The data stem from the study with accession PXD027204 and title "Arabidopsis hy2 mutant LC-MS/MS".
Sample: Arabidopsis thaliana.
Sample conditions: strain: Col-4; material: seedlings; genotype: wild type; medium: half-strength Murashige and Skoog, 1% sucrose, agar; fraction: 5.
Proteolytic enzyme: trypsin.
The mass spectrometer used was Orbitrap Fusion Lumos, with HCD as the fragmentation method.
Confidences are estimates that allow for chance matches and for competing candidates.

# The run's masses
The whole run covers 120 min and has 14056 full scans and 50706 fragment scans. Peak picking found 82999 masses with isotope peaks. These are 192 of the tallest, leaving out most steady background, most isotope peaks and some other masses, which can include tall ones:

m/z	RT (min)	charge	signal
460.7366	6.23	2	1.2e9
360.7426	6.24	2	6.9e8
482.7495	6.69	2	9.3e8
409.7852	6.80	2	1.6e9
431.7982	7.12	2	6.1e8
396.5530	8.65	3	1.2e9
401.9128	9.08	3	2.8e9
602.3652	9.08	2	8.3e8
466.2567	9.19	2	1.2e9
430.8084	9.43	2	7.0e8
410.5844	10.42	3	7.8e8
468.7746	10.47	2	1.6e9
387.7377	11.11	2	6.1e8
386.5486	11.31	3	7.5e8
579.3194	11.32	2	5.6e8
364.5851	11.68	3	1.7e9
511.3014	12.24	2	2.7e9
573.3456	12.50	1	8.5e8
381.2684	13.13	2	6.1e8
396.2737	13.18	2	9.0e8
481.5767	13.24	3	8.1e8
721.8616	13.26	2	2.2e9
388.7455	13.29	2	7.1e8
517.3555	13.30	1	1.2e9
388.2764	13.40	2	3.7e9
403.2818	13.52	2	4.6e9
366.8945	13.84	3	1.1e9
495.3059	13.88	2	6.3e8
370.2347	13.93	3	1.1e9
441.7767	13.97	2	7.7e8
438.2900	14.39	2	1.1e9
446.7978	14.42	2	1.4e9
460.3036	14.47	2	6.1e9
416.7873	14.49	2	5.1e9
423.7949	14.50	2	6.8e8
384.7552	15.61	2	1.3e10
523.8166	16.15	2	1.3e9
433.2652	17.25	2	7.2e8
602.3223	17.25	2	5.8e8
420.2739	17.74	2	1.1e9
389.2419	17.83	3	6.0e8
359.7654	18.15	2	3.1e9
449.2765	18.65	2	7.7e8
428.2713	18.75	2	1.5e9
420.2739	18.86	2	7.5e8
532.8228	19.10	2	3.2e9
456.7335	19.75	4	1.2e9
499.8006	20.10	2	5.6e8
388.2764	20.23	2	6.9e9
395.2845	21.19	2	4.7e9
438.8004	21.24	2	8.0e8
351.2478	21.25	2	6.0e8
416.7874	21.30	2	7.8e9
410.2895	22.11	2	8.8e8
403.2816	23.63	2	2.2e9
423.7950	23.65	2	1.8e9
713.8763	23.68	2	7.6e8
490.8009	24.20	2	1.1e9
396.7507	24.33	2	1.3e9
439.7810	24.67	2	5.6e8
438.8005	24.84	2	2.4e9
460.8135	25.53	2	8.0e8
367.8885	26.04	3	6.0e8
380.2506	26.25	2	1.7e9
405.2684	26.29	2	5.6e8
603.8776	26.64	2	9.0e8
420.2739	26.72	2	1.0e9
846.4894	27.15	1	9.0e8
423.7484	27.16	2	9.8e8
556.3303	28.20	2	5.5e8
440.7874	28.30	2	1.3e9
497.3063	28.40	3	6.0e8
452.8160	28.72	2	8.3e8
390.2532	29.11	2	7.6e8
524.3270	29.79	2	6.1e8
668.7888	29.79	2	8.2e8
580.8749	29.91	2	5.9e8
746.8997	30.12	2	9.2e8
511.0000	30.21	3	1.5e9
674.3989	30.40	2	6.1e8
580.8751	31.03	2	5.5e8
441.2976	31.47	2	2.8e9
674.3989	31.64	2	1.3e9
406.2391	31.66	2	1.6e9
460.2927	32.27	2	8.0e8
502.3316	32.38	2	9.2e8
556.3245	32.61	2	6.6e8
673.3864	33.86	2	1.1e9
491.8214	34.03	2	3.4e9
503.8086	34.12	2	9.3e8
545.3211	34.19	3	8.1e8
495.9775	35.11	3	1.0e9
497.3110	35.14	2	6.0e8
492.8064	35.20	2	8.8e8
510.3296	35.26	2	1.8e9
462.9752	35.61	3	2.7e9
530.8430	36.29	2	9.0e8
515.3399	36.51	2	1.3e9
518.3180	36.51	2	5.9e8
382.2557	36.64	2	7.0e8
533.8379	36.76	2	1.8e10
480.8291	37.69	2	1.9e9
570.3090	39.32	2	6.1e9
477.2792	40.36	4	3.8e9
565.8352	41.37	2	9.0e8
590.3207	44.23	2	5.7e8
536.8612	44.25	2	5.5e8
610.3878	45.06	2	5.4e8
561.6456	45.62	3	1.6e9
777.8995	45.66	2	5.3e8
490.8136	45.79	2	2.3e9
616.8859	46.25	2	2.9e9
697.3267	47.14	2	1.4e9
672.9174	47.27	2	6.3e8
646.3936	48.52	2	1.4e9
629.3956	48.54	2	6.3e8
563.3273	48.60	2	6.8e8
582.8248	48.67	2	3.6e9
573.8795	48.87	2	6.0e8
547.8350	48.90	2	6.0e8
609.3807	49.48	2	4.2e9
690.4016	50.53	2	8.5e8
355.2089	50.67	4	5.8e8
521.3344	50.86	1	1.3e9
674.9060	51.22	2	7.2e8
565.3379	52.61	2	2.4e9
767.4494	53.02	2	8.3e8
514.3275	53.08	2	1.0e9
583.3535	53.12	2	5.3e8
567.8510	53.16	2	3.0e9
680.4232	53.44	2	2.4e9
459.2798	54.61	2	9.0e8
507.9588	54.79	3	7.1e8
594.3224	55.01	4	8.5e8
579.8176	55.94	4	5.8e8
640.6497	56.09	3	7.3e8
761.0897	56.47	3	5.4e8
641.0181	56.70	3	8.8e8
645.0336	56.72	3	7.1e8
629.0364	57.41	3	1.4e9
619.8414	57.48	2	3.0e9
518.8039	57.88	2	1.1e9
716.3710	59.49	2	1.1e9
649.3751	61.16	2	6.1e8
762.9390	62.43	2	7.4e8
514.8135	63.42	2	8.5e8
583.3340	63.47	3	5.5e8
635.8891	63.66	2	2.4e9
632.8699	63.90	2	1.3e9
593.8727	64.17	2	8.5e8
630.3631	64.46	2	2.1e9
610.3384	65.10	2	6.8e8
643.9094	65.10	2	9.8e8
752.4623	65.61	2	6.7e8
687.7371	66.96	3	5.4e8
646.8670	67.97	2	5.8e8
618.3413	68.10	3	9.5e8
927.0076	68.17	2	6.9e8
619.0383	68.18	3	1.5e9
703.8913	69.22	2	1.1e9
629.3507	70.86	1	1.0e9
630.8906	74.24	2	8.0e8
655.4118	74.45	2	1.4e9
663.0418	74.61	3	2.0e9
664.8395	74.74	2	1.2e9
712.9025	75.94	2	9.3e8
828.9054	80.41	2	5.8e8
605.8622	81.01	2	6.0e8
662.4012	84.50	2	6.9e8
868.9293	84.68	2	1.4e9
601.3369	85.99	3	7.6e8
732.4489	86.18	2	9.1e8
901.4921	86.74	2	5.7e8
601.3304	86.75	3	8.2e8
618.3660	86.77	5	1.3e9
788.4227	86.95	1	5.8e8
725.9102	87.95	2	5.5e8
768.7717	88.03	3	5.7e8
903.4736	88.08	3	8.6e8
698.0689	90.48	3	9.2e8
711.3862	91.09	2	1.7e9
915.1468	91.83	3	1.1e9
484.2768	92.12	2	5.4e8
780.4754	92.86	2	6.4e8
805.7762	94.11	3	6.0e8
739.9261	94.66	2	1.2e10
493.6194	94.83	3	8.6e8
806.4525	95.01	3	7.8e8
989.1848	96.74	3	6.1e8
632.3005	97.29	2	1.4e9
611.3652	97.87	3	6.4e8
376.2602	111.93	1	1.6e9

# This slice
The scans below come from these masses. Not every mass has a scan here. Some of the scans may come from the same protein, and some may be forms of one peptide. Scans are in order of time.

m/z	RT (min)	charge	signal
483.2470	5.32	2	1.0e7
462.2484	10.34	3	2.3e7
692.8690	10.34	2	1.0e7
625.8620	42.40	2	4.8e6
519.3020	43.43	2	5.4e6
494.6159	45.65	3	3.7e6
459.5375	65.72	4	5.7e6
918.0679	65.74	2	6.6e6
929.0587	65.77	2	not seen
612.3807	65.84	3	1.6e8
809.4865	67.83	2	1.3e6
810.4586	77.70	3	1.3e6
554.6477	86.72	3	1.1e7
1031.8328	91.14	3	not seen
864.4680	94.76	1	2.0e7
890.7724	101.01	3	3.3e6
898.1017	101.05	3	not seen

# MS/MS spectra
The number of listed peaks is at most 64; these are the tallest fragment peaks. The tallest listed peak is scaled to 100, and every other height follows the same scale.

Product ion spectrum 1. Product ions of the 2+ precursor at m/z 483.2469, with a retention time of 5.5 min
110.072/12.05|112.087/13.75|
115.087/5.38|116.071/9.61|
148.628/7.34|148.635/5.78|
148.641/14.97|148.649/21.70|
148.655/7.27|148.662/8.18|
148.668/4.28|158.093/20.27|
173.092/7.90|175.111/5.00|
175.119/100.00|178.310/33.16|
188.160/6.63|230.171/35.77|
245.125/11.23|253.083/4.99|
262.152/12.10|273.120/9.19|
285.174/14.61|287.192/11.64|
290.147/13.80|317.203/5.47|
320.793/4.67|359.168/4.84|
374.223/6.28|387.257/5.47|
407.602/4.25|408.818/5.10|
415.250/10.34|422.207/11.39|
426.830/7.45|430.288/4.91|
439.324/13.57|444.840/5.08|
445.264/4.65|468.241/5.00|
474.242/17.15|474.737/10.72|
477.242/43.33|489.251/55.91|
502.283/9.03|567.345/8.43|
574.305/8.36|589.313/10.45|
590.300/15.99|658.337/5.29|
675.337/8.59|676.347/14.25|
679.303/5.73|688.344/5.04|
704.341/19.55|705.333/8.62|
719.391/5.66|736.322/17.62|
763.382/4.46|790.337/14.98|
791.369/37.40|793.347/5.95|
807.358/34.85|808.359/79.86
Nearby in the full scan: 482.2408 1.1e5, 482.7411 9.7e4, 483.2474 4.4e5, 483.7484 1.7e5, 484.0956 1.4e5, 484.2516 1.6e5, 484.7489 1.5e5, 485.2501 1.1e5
Assigned peaks: y1+ 175.12, y2+ 262.15, y4+ 477.24, y6+ 679.30, b1+ 287.19, b2+ 374.22, b3+ 489.25, b4+ 590.30, b5+ 704.34, b6+ 791.37, y1-NH3+ 158.09, y2-NH3+ 245.13, y3-NH3+ 359.17, a5+ 676.35, a6+ 763.38, prec-H2O++ 474.24, prec-NH3++ 474.74, imm(R-NH3) 112.09, cleaved tag 230.17
Match: (+229.16)-GSDTNSR [possible]
From: DEAD-box ATP-dependent RNA helicase 50 (RH50, Q8GUG7), if the peptide is right

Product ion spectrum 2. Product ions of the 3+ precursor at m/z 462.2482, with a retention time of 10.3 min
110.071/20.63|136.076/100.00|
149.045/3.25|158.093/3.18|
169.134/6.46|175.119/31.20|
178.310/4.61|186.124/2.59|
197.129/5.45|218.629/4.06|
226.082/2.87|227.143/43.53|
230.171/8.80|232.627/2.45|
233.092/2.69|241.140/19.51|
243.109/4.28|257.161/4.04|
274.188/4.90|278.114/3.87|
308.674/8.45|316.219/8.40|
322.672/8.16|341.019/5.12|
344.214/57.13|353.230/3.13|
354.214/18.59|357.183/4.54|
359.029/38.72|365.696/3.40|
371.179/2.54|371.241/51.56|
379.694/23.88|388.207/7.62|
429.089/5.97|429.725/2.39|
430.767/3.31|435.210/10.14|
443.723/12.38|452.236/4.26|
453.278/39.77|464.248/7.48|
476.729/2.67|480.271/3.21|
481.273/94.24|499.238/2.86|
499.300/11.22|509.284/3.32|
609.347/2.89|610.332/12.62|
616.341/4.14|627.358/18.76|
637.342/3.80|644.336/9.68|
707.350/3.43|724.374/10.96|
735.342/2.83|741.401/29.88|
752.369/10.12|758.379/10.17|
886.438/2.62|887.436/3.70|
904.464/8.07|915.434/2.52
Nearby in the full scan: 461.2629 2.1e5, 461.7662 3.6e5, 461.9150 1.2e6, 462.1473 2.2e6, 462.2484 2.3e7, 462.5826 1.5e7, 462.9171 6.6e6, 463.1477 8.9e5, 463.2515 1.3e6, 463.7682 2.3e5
Assigned peaks: y1+ 175.12, y2+ 274.19, y3+ 371.24, y3++ 186.12, y4+ 499.30, y5+ 627.36, y6+ 741.40, y7+ 904.46, b1+ 344.21, b2+ 481.27, b2++ 241.14, b3+ 644.34, b3++ 322.67, b4+ 758.38, b4++ 379.69, b5+ 886.44, b5++ 443.72, y1-NH3+ 158.09, y2-NH3+ 257.16, y3-H2O+ 353.23, y3-NH3+ 354.21, y5-NH3+ 610.33, y6-NH3+ 724.37, y7-NH3+ 887.44, b2-NH3+ 464.25, b2-NH3++ 232.63, b4-NH3++ 371.18, b5-NH3++ 435.21, b6-NH3++ 499.24, a1+ 316.22, a2+ 453.28, a3+ 616.34, PV-CO internal 169.13, PV internal 197.13, NQ internal 243.11, YN internal 278.11, imm(H) 110.07, imm(Y) 136.08, cleaved tag 230.17
Match: (+229.16)-NHYNQQPVR [confident]
From: Uncharacterized protein (C24_LOCUS8809, A0A5S9X1G7)

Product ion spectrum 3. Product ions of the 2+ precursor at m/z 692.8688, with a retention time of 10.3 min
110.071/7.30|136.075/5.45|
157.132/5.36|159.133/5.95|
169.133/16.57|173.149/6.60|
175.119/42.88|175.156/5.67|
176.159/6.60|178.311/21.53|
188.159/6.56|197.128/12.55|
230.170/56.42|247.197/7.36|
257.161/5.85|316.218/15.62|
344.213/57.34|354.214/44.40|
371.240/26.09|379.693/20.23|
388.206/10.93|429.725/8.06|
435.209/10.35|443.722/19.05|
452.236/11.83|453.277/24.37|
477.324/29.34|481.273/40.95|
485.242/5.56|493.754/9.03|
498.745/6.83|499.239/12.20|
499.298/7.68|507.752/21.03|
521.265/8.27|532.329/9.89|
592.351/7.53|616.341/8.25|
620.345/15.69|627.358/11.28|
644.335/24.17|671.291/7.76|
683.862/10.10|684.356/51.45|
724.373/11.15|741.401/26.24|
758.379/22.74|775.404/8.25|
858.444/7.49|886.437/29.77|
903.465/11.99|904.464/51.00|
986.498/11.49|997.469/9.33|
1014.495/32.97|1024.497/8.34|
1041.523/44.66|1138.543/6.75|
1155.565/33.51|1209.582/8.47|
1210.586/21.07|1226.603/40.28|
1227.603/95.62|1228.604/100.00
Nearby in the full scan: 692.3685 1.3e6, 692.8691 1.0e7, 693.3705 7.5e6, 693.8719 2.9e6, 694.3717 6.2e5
The same neutral mass as scan 2, at another charge and at about the same time. Shared peaks include scan 2's b5+, b5++, y1+, y3+, y4+, y5+, y6+ and y7+.
Assigned peaks: y1+ 175.12, y3+ 371.24, y4+ 499.30, y5+ 627.36, y6+ 741.40, y7+ 904.46, y8+ 1041.52, y8++ 521.27, b1+ 344.21, b2+ 481.27, b3+ 644.34, b4+ 758.38, b4++ 379.69, b5+ 886.44, b5++ 443.72, b6+ 1014.50, b6++ 507.75, y2-NH3+ 257.16, y3-NH3+ 354.21, y6-NH3+ 724.37, y8-NH3+ 1024.50, b5-NH3++ 435.21, b6-NH3+ 997.47, b6-H2O++ 498.75, b6-NH3++ 499.24, a1+ 316.22, a2+ 453.28, a3+ 616.34, a5+ 858.44, a6+ 986.50, prec-H2O++ 683.86, prec-NH3++ 684.36, PV-CO internal 169.13, PV internal 197.13, imm(H) 110.07, imm(Y) 136.08, cleaved tag 230.17
Match: (+229.16)-NHYNQQPVR [confident]
From: Uncharacterized protein (C24_LOCUS8809, A0A5S9X1G7)

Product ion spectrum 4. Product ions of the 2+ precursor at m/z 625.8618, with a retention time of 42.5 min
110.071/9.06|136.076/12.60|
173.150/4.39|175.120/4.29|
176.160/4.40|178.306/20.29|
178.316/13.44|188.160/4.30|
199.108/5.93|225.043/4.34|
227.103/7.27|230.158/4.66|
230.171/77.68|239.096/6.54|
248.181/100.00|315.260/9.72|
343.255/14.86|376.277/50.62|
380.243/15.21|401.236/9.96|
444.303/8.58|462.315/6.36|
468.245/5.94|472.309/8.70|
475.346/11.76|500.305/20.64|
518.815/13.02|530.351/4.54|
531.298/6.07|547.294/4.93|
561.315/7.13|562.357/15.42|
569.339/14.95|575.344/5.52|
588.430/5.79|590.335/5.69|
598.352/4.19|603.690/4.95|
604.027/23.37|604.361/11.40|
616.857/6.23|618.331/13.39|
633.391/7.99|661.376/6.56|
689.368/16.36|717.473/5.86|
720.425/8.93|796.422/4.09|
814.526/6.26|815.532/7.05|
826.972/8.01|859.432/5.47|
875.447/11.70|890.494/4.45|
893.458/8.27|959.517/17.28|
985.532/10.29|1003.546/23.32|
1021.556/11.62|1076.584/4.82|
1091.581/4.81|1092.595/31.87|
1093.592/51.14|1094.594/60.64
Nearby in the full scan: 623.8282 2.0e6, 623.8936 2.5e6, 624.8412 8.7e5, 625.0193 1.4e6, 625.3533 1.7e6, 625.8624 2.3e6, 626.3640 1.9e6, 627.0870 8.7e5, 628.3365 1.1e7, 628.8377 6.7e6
Assigned peaks: y1+ 376.28, y2+ 562.36, y3+ 633.39, b3+ 547.29, b4+ 618.33, b5+ 689.37, b6+ 875.45, a4+ 590.34, a5+ 661.38, prec-H2O++ 616.86, cleaved tag 230.17
Match: (+229.16)-DTTAAWK(+229.16) [unlikely]
From: Endoribonuclease Dicer homolog 1 (DCL1, Q9SP32), if the peptide is right

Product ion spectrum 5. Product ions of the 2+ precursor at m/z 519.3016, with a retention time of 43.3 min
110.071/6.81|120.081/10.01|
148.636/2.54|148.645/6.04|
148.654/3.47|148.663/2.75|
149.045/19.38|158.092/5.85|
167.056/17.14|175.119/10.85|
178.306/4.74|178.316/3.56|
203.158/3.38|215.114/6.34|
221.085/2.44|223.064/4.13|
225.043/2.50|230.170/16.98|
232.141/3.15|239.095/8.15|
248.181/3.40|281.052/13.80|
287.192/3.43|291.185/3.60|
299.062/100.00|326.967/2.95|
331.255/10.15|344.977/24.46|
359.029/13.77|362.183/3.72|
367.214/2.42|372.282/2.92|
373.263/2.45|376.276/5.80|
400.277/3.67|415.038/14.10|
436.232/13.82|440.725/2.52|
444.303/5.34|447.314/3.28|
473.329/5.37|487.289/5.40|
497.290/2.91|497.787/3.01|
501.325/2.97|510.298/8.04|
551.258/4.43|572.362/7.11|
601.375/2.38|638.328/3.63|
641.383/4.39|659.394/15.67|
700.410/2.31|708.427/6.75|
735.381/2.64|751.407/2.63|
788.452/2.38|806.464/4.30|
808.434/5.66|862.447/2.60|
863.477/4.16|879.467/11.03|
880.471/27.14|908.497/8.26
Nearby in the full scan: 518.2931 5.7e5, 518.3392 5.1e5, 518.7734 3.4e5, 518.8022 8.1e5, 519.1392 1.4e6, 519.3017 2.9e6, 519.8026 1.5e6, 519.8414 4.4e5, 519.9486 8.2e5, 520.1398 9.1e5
Assigned peaks: y1+ 175.12, y2+ 232.14, y6+ 638.33, y7+ 751.41, b1+ 287.19, b2+ 400.28, b3+ 501.33, b4+ 572.36, b5+ 659.39, b6+ 806.46, b7+ 863.48, y1-NH3+ 158.09, y2-NH3+ 215.11, y3-NH3+ 362.18, b5-H2O+ 641.38, b6-H2O+ 788.45, a2+ 372.28, a3+ 473.33, prec-H2O++ 510.30, imm(F) 120.08, cleaved tag 230.17
Match: (+229.16)-GLTASFGR [confident]
From: DEAD-box ATP-dependent RNA helicase 50 (RH50, Q8GUG7)

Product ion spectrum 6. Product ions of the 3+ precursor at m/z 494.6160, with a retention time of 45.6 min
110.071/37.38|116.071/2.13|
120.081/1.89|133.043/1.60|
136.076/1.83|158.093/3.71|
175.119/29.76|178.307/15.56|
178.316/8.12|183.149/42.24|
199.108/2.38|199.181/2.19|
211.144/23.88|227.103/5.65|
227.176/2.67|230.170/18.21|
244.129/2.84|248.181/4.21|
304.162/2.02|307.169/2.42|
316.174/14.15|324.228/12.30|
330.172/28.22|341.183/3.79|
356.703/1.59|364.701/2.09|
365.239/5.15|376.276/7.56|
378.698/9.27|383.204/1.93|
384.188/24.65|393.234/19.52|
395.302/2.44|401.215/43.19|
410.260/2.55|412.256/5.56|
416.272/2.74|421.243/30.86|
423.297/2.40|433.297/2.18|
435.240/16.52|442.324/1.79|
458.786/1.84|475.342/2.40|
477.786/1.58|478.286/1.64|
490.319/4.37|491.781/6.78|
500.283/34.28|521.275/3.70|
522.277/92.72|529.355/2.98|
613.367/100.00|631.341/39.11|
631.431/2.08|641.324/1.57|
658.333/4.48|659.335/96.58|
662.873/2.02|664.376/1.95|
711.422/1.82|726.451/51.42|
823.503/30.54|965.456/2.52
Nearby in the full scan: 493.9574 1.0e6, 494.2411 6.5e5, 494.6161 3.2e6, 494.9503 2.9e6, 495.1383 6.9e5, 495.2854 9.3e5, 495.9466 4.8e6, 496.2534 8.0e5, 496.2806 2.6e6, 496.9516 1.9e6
Assigned peaks: y1+ 175.12, y2+ 304.16, y3+ 401.22, y4+ 500.28, y5+ 613.37, y6+ 726.45, y7+ 823.50, y7++ 412.26, b1+ 393.23, b2+ 522.28, b3+ 659.34, b3++ 330.17, b4++ 378.70, b5++ 435.24, b6++ 491.78, y1-NH3+ 158.09, y3-H2O+ 383.20, y3-NH3+ 384.19, b3-H2O+ 641.32, a1+ 365.24, a3+ 631.34, PL-CO internal 183.15, PE-CO internal 199.11, LL-CO internal 199.18, PL internal 211.14, PE internal 227.10, LL internal 227.18, PLL internal 324.23, PLLV internal 423.30, imm(H) 110.07, imm(Y) 136.08, cleaved tag 230.17
Match: (+229.16)-YEHPLLVPER [confident]
From: leucine--tRNA ligase (AT9943_LOCUS3502, A0A7G2E046)

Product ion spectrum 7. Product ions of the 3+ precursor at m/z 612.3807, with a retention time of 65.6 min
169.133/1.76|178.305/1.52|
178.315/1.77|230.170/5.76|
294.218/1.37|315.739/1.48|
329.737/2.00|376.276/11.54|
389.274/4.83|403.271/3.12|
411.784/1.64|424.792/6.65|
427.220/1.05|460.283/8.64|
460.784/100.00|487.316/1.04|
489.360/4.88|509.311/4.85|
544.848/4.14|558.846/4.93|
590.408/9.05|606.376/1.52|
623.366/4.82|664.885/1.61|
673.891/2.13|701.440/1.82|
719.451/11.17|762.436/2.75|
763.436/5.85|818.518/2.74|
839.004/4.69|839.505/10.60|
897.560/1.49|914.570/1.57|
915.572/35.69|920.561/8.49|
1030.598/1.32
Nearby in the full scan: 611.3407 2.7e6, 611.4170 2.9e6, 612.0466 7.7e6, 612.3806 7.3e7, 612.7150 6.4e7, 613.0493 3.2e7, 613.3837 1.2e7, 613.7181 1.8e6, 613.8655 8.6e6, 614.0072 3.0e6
Assigned peaks: y1+ 376.28, y2+ 489.36, y3+ 590.41, y4+ 719.45, y5+ 818.52, y6+ 915.57, y7+ 1030.60, b1++ 294.22, b2++ 329.74, b3++ 403.27, b4+ 920.56, b4++ 460.78, b5++ 509.31, b6++ 558.85, b7++ 623.37, b8++ 673.89, y4-H2O+ 701.44, y6-H2O+ 897.56, b8-H2O++ 664.89, prec-H2O+++ 606.38, PVET internal 427.22, cleaved tag 230.17
Match: (+229.16)-K(+229.16)AFDPVETIK(+229.16) [confident]
From: Beta carbonic anhydrase 1, chloroplastic (BCA1, P27140)

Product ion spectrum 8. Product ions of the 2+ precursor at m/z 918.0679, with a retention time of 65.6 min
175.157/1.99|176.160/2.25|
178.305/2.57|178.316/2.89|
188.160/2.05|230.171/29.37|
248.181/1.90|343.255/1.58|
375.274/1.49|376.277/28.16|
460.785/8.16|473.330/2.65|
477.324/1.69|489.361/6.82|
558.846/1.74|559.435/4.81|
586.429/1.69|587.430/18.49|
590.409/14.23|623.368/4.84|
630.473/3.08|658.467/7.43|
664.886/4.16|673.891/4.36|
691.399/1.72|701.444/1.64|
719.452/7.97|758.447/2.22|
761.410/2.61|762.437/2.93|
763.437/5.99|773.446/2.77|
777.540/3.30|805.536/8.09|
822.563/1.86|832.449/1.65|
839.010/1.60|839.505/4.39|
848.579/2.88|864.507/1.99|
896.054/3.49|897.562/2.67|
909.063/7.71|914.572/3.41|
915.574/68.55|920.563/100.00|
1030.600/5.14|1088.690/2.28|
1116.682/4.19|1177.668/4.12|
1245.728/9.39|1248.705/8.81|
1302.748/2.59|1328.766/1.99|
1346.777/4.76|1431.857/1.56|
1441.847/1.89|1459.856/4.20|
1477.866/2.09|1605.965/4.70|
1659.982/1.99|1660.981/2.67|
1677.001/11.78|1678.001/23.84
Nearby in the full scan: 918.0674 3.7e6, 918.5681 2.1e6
Same neutral mass as scan 7, in a different charge state and at about the same time. Shared peaks include that scan's b7++, b8++, y1+, y2+, y3+, y4+, y6+ and y7+.
Assigned peaks: y1+ 376.28, y2+ 489.36, y3+ 590.41, y4+ 719.45, y6+ 915.57, y7+ 1030.60, y8+ 1177.67, y9+ 1248.71, b1+ 587.43, b2+ 658.47, b3+ 805.54, b4+ 920.56, b6+ 1116.68, b6++ 558.85, b7+ 1245.73, b7++ 623.37, b8+ 1346.78, b8++ 673.89, b9+ 1459.86, y4-H2O+ 701.44, y6-H2O+ 897.56, b8-H2O+ 1328.77, b8-H2O++ 664.89, b9-H2O+ 1441.85, a1+ 559.44, a2+ 630.47, a3+ 777.54, a6+ 1088.69, a9+ 1431.86, prec-H2O++ 909.06, cleaved tag 230.17
Match: (+229.16)-K(+229.16)AFDPVETIK(+229.16) [confident]
From: Beta carbonic anhydrase 1, chloroplastic (BCA1, P27140)

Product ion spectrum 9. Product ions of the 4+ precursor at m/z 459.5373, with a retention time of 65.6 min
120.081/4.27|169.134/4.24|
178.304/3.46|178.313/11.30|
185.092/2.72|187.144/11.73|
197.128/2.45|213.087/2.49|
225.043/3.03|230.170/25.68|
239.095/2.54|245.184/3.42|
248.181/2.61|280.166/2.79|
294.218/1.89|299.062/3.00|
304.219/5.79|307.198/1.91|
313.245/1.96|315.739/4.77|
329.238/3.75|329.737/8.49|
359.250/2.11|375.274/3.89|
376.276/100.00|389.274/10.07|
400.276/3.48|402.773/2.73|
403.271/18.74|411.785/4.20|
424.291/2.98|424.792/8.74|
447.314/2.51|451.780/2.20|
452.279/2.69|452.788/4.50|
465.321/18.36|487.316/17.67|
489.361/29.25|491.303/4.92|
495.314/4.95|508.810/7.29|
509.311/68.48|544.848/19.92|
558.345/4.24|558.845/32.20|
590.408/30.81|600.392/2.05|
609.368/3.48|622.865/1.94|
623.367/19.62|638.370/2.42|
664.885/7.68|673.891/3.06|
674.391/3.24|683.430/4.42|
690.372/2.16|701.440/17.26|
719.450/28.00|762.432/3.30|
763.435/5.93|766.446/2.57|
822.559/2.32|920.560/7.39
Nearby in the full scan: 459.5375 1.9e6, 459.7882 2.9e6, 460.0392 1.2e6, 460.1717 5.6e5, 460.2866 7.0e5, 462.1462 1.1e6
Same neutral mass as scan 7, at another charge and at about the same time. The peaks in common include that scan's b5++, b6++, b7++, b8++, y1+, y2+, y3+ and y4+.
Assigned peaks: y1+ 376.28, y2+ 489.36, y2++ 245.18, y3+ 590.41, y4+ 719.45, b1++ 294.22, b2++ 329.74, b3++ 403.27, b4+ 920.56, b5++ 509.31, b6++ 558.85, b7++ 623.37, b8++ 673.89, y1-NH3+ 359.25, y4-H2O+ 701.44, b4-H2O++ 451.78, b8-H2O++ 664.89, PV-CO internal 169.13, DP-CO internal 185.09, PV internal 197.13, DP internal 213.09, imm(F) 120.08, cleaved tag 230.17, b8++ isotope 674.39
Match: (+229.16)-K(+229.16)AFDPVETIK(+229.16) [confident]
From: Beta carbonic anhydrase 1, chloroplastic (BCA1, P27140)

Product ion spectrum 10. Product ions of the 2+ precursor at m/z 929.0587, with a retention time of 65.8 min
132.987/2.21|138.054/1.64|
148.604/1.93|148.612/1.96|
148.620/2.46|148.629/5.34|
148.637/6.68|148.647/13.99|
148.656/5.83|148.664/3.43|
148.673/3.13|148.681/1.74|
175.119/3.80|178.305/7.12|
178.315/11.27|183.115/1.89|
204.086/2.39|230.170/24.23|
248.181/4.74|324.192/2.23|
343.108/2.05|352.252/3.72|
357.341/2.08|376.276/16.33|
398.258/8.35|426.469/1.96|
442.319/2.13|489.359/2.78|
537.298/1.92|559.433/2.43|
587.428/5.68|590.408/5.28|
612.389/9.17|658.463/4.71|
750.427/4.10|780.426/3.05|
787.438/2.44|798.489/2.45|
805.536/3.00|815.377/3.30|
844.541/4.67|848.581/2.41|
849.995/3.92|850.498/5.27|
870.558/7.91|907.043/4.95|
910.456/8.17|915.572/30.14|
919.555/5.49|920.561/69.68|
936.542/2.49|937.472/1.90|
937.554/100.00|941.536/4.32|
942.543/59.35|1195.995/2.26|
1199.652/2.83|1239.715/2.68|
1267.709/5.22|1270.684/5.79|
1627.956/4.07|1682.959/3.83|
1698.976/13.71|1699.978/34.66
Relative to scan 8, this peptide measures about 21.98 Da heavier. The peaks in common include that scan's b1+, b2+, b3+, b4+, y1+, y2+ and y3+. Moved by the same mass: that scan's b7+ to 1267.71, y6+ to 937.55, y8+ to 1199.65, y9+ to 1270.68.
Assigned peaks: y1+ 376.28, y2+ 489.36, y3+ 590.41, y6+ 937.55, y8+ 1199.65, y9+ 1270.68, b1+ 587.43, b2+ 658.46, b3+ 805.54, b4+ 920.56, b7+ 1267.71, a1+ 559.43, a7+ 1239.72, cleaved tag 230.17
Match: (+229.16)-K(+229.16)AFDPVETIK(+229.16) and a sodium ion in place of a proton (+21.982 Da), position not fixed by the fragments [probable]
From: Beta carbonic anhydrase 1, chloroplastic (BCA1, P27140)

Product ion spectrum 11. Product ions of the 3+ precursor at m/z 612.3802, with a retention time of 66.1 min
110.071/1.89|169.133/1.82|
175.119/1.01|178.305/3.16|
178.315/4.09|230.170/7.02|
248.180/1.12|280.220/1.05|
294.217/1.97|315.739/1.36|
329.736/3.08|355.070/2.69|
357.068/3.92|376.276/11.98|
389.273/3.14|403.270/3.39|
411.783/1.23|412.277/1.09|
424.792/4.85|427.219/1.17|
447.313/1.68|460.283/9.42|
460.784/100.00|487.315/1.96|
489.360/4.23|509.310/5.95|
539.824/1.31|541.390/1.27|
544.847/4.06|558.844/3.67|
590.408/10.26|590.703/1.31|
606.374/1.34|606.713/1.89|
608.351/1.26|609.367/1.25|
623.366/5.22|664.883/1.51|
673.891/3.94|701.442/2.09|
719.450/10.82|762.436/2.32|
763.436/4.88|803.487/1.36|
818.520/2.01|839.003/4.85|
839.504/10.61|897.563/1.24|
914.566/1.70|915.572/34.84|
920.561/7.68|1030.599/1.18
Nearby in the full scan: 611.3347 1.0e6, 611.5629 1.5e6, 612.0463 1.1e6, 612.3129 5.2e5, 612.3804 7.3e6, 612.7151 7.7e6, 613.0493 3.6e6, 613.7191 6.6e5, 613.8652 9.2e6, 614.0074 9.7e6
The same neutral mass as scan 9, at another charge. The peaks in common include that scan's b5++, b6++, b7++, b8++, y1+, y2+, y3+ and y4+.
Assigned peaks: y1+ 376.28, y2+ 489.36, y3+ 590.41, y4+ 719.45, y5+ 818.52, y6+ 915.57, y7+ 1030.60, b1++ 294.22, b2++ 329.74, b3++ 403.27, b4+ 920.56, b4++ 460.78, b5++ 509.31, b6++ 558.84, b7++ 623.37, b8++ 673.89, y4-H2O+ 701.44, y6-H2O+ 897.56, b8-H2O++ 664.88, prec-H2O+++ 606.37, PVET internal 427.22, cleaved tag 230.17, prec-H2O+++ isotope 606.71
Match: (+229.16)-K(+229.16)AFDPVETIK(+229.16) [confident]
From: Beta carbonic anhydrase 1, chloroplastic (BCA1, P27140)

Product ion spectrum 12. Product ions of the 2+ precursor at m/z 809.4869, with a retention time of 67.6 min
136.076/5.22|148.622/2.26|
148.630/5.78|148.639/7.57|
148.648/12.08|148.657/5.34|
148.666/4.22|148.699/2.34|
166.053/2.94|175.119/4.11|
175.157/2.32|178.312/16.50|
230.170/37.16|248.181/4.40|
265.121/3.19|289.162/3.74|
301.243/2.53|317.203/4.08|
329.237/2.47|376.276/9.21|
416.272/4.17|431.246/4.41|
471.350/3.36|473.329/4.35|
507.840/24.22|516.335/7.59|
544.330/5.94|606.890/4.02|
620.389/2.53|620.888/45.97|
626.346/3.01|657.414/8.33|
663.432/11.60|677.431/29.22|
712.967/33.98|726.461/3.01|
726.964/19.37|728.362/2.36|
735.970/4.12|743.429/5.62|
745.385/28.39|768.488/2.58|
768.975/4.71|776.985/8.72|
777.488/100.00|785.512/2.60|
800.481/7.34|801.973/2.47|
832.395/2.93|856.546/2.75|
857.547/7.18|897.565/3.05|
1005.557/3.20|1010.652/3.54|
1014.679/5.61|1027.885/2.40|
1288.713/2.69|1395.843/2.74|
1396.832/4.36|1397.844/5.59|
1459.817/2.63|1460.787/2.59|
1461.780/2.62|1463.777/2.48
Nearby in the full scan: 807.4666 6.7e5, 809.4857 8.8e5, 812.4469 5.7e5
Assigned peaks: y1+ 166.05, y2+ 265.12, b1+ 317.20, b2+ 431.25, b3+ 544.33, b4+ 657.41, b5+ 1014.68, b5++ 507.84, b7++ 620.89, b8++ 677.43, b9++ 726.96, y6-CH4SO+ 897.57, y7-CH4SO+ 1010.65, a3+ 516.34, prec-CH4SO++ 777.49, prec-H2O++ 800.48, cleaved tag 230.17
Match: (+229.16)-SNILK(+229.16)PEIVM(+15.99) [likely]
From: Mannose-1-phosphate guanylyltransferase 1 (CYT1, O22287), if the peptide is right

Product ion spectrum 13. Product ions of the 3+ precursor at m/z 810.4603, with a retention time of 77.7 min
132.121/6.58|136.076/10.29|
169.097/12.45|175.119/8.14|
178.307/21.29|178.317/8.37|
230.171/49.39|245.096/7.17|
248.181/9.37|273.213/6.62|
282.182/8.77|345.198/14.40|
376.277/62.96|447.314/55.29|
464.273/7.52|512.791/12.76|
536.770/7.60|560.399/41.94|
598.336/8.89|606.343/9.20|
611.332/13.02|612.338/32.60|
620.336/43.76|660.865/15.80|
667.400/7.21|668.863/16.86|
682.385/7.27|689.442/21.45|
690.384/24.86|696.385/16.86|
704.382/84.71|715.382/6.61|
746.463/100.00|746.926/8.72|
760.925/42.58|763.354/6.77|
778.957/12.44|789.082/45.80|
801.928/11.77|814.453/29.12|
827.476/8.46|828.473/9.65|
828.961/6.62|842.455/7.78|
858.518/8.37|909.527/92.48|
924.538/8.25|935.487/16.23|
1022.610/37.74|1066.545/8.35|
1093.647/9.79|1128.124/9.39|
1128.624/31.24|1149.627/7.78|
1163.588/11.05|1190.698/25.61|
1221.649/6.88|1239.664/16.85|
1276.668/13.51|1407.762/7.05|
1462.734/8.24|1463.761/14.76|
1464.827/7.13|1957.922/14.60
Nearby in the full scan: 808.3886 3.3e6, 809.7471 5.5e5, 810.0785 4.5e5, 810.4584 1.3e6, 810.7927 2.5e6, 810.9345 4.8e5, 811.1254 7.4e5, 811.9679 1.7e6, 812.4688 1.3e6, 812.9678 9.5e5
Assigned peaks: none
Match: no peptide assigned

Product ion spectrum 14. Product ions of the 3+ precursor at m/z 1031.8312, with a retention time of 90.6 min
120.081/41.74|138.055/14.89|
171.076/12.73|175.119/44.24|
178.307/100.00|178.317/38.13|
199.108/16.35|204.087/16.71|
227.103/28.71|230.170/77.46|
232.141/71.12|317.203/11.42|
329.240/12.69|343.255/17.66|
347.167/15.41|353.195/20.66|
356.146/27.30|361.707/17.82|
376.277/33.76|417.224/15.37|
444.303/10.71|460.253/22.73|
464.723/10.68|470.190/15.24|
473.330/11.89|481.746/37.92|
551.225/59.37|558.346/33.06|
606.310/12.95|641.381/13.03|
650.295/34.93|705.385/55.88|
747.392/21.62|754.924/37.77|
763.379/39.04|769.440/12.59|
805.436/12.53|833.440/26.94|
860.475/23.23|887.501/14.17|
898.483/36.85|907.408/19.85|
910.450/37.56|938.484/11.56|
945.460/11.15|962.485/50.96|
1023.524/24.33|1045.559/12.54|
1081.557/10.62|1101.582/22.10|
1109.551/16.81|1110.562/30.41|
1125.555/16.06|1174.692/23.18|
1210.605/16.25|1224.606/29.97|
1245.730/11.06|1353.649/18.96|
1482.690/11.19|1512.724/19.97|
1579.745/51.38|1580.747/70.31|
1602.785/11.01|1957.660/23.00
Assigned peaks: y1+ 175.12, y4+ 551.23, y5+ 650.30, y6+ 763.38, y7+ 910.45, y8+ 1023.52, y9+ 1110.56, y10+ 1224.61, y11+ 1353.65, y12+ 1482.69, y13+ 1579.75, b1+ 343.26, b2+ 444.30, b3+ 558.35, b4+ 705.39, b5+ 833.44, b6+ 962.49, b7+ 1109.55, b8+ 1210.61, b11+ 1512.72, b4-CH4SO+ 641.38, b5-CH4SO+ 769.44, b6-CH4SO+ 898.48, b6-NH3+ 945.46, b7-CH4SO+ 1045.56, a7+ 1081.56, PEE internal 356.15, PEEN internal 470.19, imm(F) 120.08, cleaved tag 230.17, y13+ isotope 1580.75
Match: (+229.16)-LTNM(+15.99)QEFTSSQPEENSLFLVC(+57.02)TDR via the M+2 peak [confident]
From: DEAD-box ATP-dependent RNA helicase 50 (RH50, Q8GUG7)

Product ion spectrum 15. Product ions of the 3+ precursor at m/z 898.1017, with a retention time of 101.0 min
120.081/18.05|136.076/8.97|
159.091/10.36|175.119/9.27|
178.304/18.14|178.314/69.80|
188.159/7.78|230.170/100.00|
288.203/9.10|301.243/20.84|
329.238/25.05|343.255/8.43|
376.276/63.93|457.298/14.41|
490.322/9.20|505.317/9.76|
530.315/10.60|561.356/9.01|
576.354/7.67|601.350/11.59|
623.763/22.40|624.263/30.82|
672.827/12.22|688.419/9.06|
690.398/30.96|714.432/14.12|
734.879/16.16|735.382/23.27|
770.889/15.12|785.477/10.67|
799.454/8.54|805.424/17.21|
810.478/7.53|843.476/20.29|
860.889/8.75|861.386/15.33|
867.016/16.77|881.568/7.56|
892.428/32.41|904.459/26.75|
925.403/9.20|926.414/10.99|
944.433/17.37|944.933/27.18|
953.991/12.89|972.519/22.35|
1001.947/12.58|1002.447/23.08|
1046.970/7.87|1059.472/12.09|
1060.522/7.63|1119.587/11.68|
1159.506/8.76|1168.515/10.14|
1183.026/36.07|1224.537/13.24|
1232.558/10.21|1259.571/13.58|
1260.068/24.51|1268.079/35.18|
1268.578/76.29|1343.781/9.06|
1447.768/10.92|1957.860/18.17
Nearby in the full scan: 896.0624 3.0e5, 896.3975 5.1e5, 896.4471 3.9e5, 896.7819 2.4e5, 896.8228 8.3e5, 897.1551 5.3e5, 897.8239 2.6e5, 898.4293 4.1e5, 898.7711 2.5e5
Assigned peaks: y1+ 376.28, y2+ 505.32, y3+ 576.35, y4+ 690.40, y5+ 805.42, y9+ 1224.54, y13++ 860.89, y14++ 925.40, b1+ 329.24, b3+ 530.32, b4+ 601.35, b5+ 714.43, b6+ 843.48, b7+ 972.52, b8+ 1119.59, a1+ 301.24, prec-NH3+++ 892.43, imm(F) 120.08, cleaved tag 230.17, y13++ isotope 861.39
Match: (+229.16)-VSNALEEFLVDC(+57.02)SGDDNAEK(+229.16) plus a sodium ion in place of a proton (+21.982 Da), site not determined [probable]
From: DEAD-box ATP-dependent RNA helicase 50 (RH50, Q8GUG7)

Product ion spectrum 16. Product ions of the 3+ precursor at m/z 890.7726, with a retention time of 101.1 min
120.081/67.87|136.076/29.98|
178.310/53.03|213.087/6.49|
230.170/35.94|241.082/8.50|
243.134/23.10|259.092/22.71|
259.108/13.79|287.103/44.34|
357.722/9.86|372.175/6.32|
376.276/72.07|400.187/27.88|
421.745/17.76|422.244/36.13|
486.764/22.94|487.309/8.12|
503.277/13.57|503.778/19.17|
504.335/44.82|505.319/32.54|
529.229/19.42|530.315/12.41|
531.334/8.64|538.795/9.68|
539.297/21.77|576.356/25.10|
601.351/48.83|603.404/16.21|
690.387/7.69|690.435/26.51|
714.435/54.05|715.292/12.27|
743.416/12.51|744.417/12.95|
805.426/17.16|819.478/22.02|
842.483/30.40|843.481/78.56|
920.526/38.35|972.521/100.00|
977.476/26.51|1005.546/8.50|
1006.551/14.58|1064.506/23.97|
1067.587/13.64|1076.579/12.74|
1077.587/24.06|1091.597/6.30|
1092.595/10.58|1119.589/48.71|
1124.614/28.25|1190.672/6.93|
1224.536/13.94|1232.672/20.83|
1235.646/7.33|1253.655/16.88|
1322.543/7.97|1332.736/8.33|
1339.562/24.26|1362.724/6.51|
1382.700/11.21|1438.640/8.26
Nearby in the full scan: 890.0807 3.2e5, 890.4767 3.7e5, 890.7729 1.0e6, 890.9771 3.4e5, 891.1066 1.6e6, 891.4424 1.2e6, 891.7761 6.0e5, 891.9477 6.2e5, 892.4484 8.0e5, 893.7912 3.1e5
Against scan 15, the neutral mass is about 21.99 Da lighter. Shared peaks include scan 15's b6+, b7+, b8+, y1+, y2+, y3+, y5+ and y9+.
Assigned peaks: y1+ 376.28, y2+ 505.32, y3+ 576.36, y5+ 805.43, y7+ 977.48, y8+ 1064.51, y9+ 1224.54, y10+ 1339.56, y11+ 1438.64, b3+ 530.32, b4+ 601.35, b5+ 714.44, b6+ 843.48, b7+ 972.52, b8+ 1119.59, b9+ 1232.67, y2-H2O+ 487.31, y10-NH3+ 1322.54, a8+ 1091.60, EE-H2O internal 241.08, LE internal 243.13, EE internal 259.09, LEE internal 372.18, imm(F) 120.08, cleaved tag 230.17
Match: (+229.16)-VSNALEEFLVDC(+57.02)SGDDNAEK(+229.16) [confident]
From: DEAD-box ATP-dependent RNA helicase 50 (RH50, Q8GUG7)

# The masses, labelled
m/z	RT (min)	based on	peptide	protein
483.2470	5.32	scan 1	(+229.16)-GSDTNSR (uncertain)	RH50, if the peptide is right
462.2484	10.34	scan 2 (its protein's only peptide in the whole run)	(+229.16)-NHYNQQPVR	Uncharacterized protein (A0A5S9X1G7) (rests on one peptide)
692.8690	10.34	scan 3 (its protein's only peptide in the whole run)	(+229.16)-NHYNQQPVR	Uncharacterized protein (A0A5S9X1G7) (rests on one peptide)
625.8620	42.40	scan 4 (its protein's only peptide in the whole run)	(+229.16)-DTTAAWK(+229.16) (only a guess)	DCL1, if the peptide is right (rests on one peptide)
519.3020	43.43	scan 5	(+229.16)-GLTASFGR	RH50
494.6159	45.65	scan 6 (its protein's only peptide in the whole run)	(+229.16)-YEHPLLVPER	leucine--tRNA ligase (A0A7G2E046) (rests on one peptide)
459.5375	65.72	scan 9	(+229.16)-K(+229.16)AFDPVETIK(+229.16)	BCA1
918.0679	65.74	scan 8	(+229.16)-K(+229.16)AFDPVETIK(+229.16)	BCA1
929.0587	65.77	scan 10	(+229.16)-K(+229.16)AFDPVETIK(+229.16) with a sodium ion in place of a proton (+21.982 Da) (unlocalised)	BCA1
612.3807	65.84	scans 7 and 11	(+229.16)-K(+229.16)AFDPVETIK(+229.16)	BCA1
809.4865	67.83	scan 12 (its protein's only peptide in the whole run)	(+229.16)-SNILK(+229.16)PEIVM(+15.99) (uncertain)	CYT1, if the peptide is right (rests on one peptide)
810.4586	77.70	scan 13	no label	-
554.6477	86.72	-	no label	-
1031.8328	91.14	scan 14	(+229.16)-LTNM(+15.99)QEFTSSQPEENSLFLVC(+57.02)TDR via the M+2 peak	RH50
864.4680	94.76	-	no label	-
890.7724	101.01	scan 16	(+229.16)-VSNALEEFLVDC(+57.02)SGDDNAEK(+229.16)	RH50
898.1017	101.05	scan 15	(+229.16)-VSNALEEFLVDC(+57.02)SGDDNAEK(+229.16) plus a sodium ion in place of a proton (+21.982 Da), site not determined	RH50

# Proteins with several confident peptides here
- Scans 5, 14, 15 and 16: 3 peptides of DEAD-box ATP-dependent RNA helicase 50 (RH50, Q8GUG7). These scans cover residues 99-106, 594-613 and 680-703 of its 781 residues. Scan 1 may belong here too.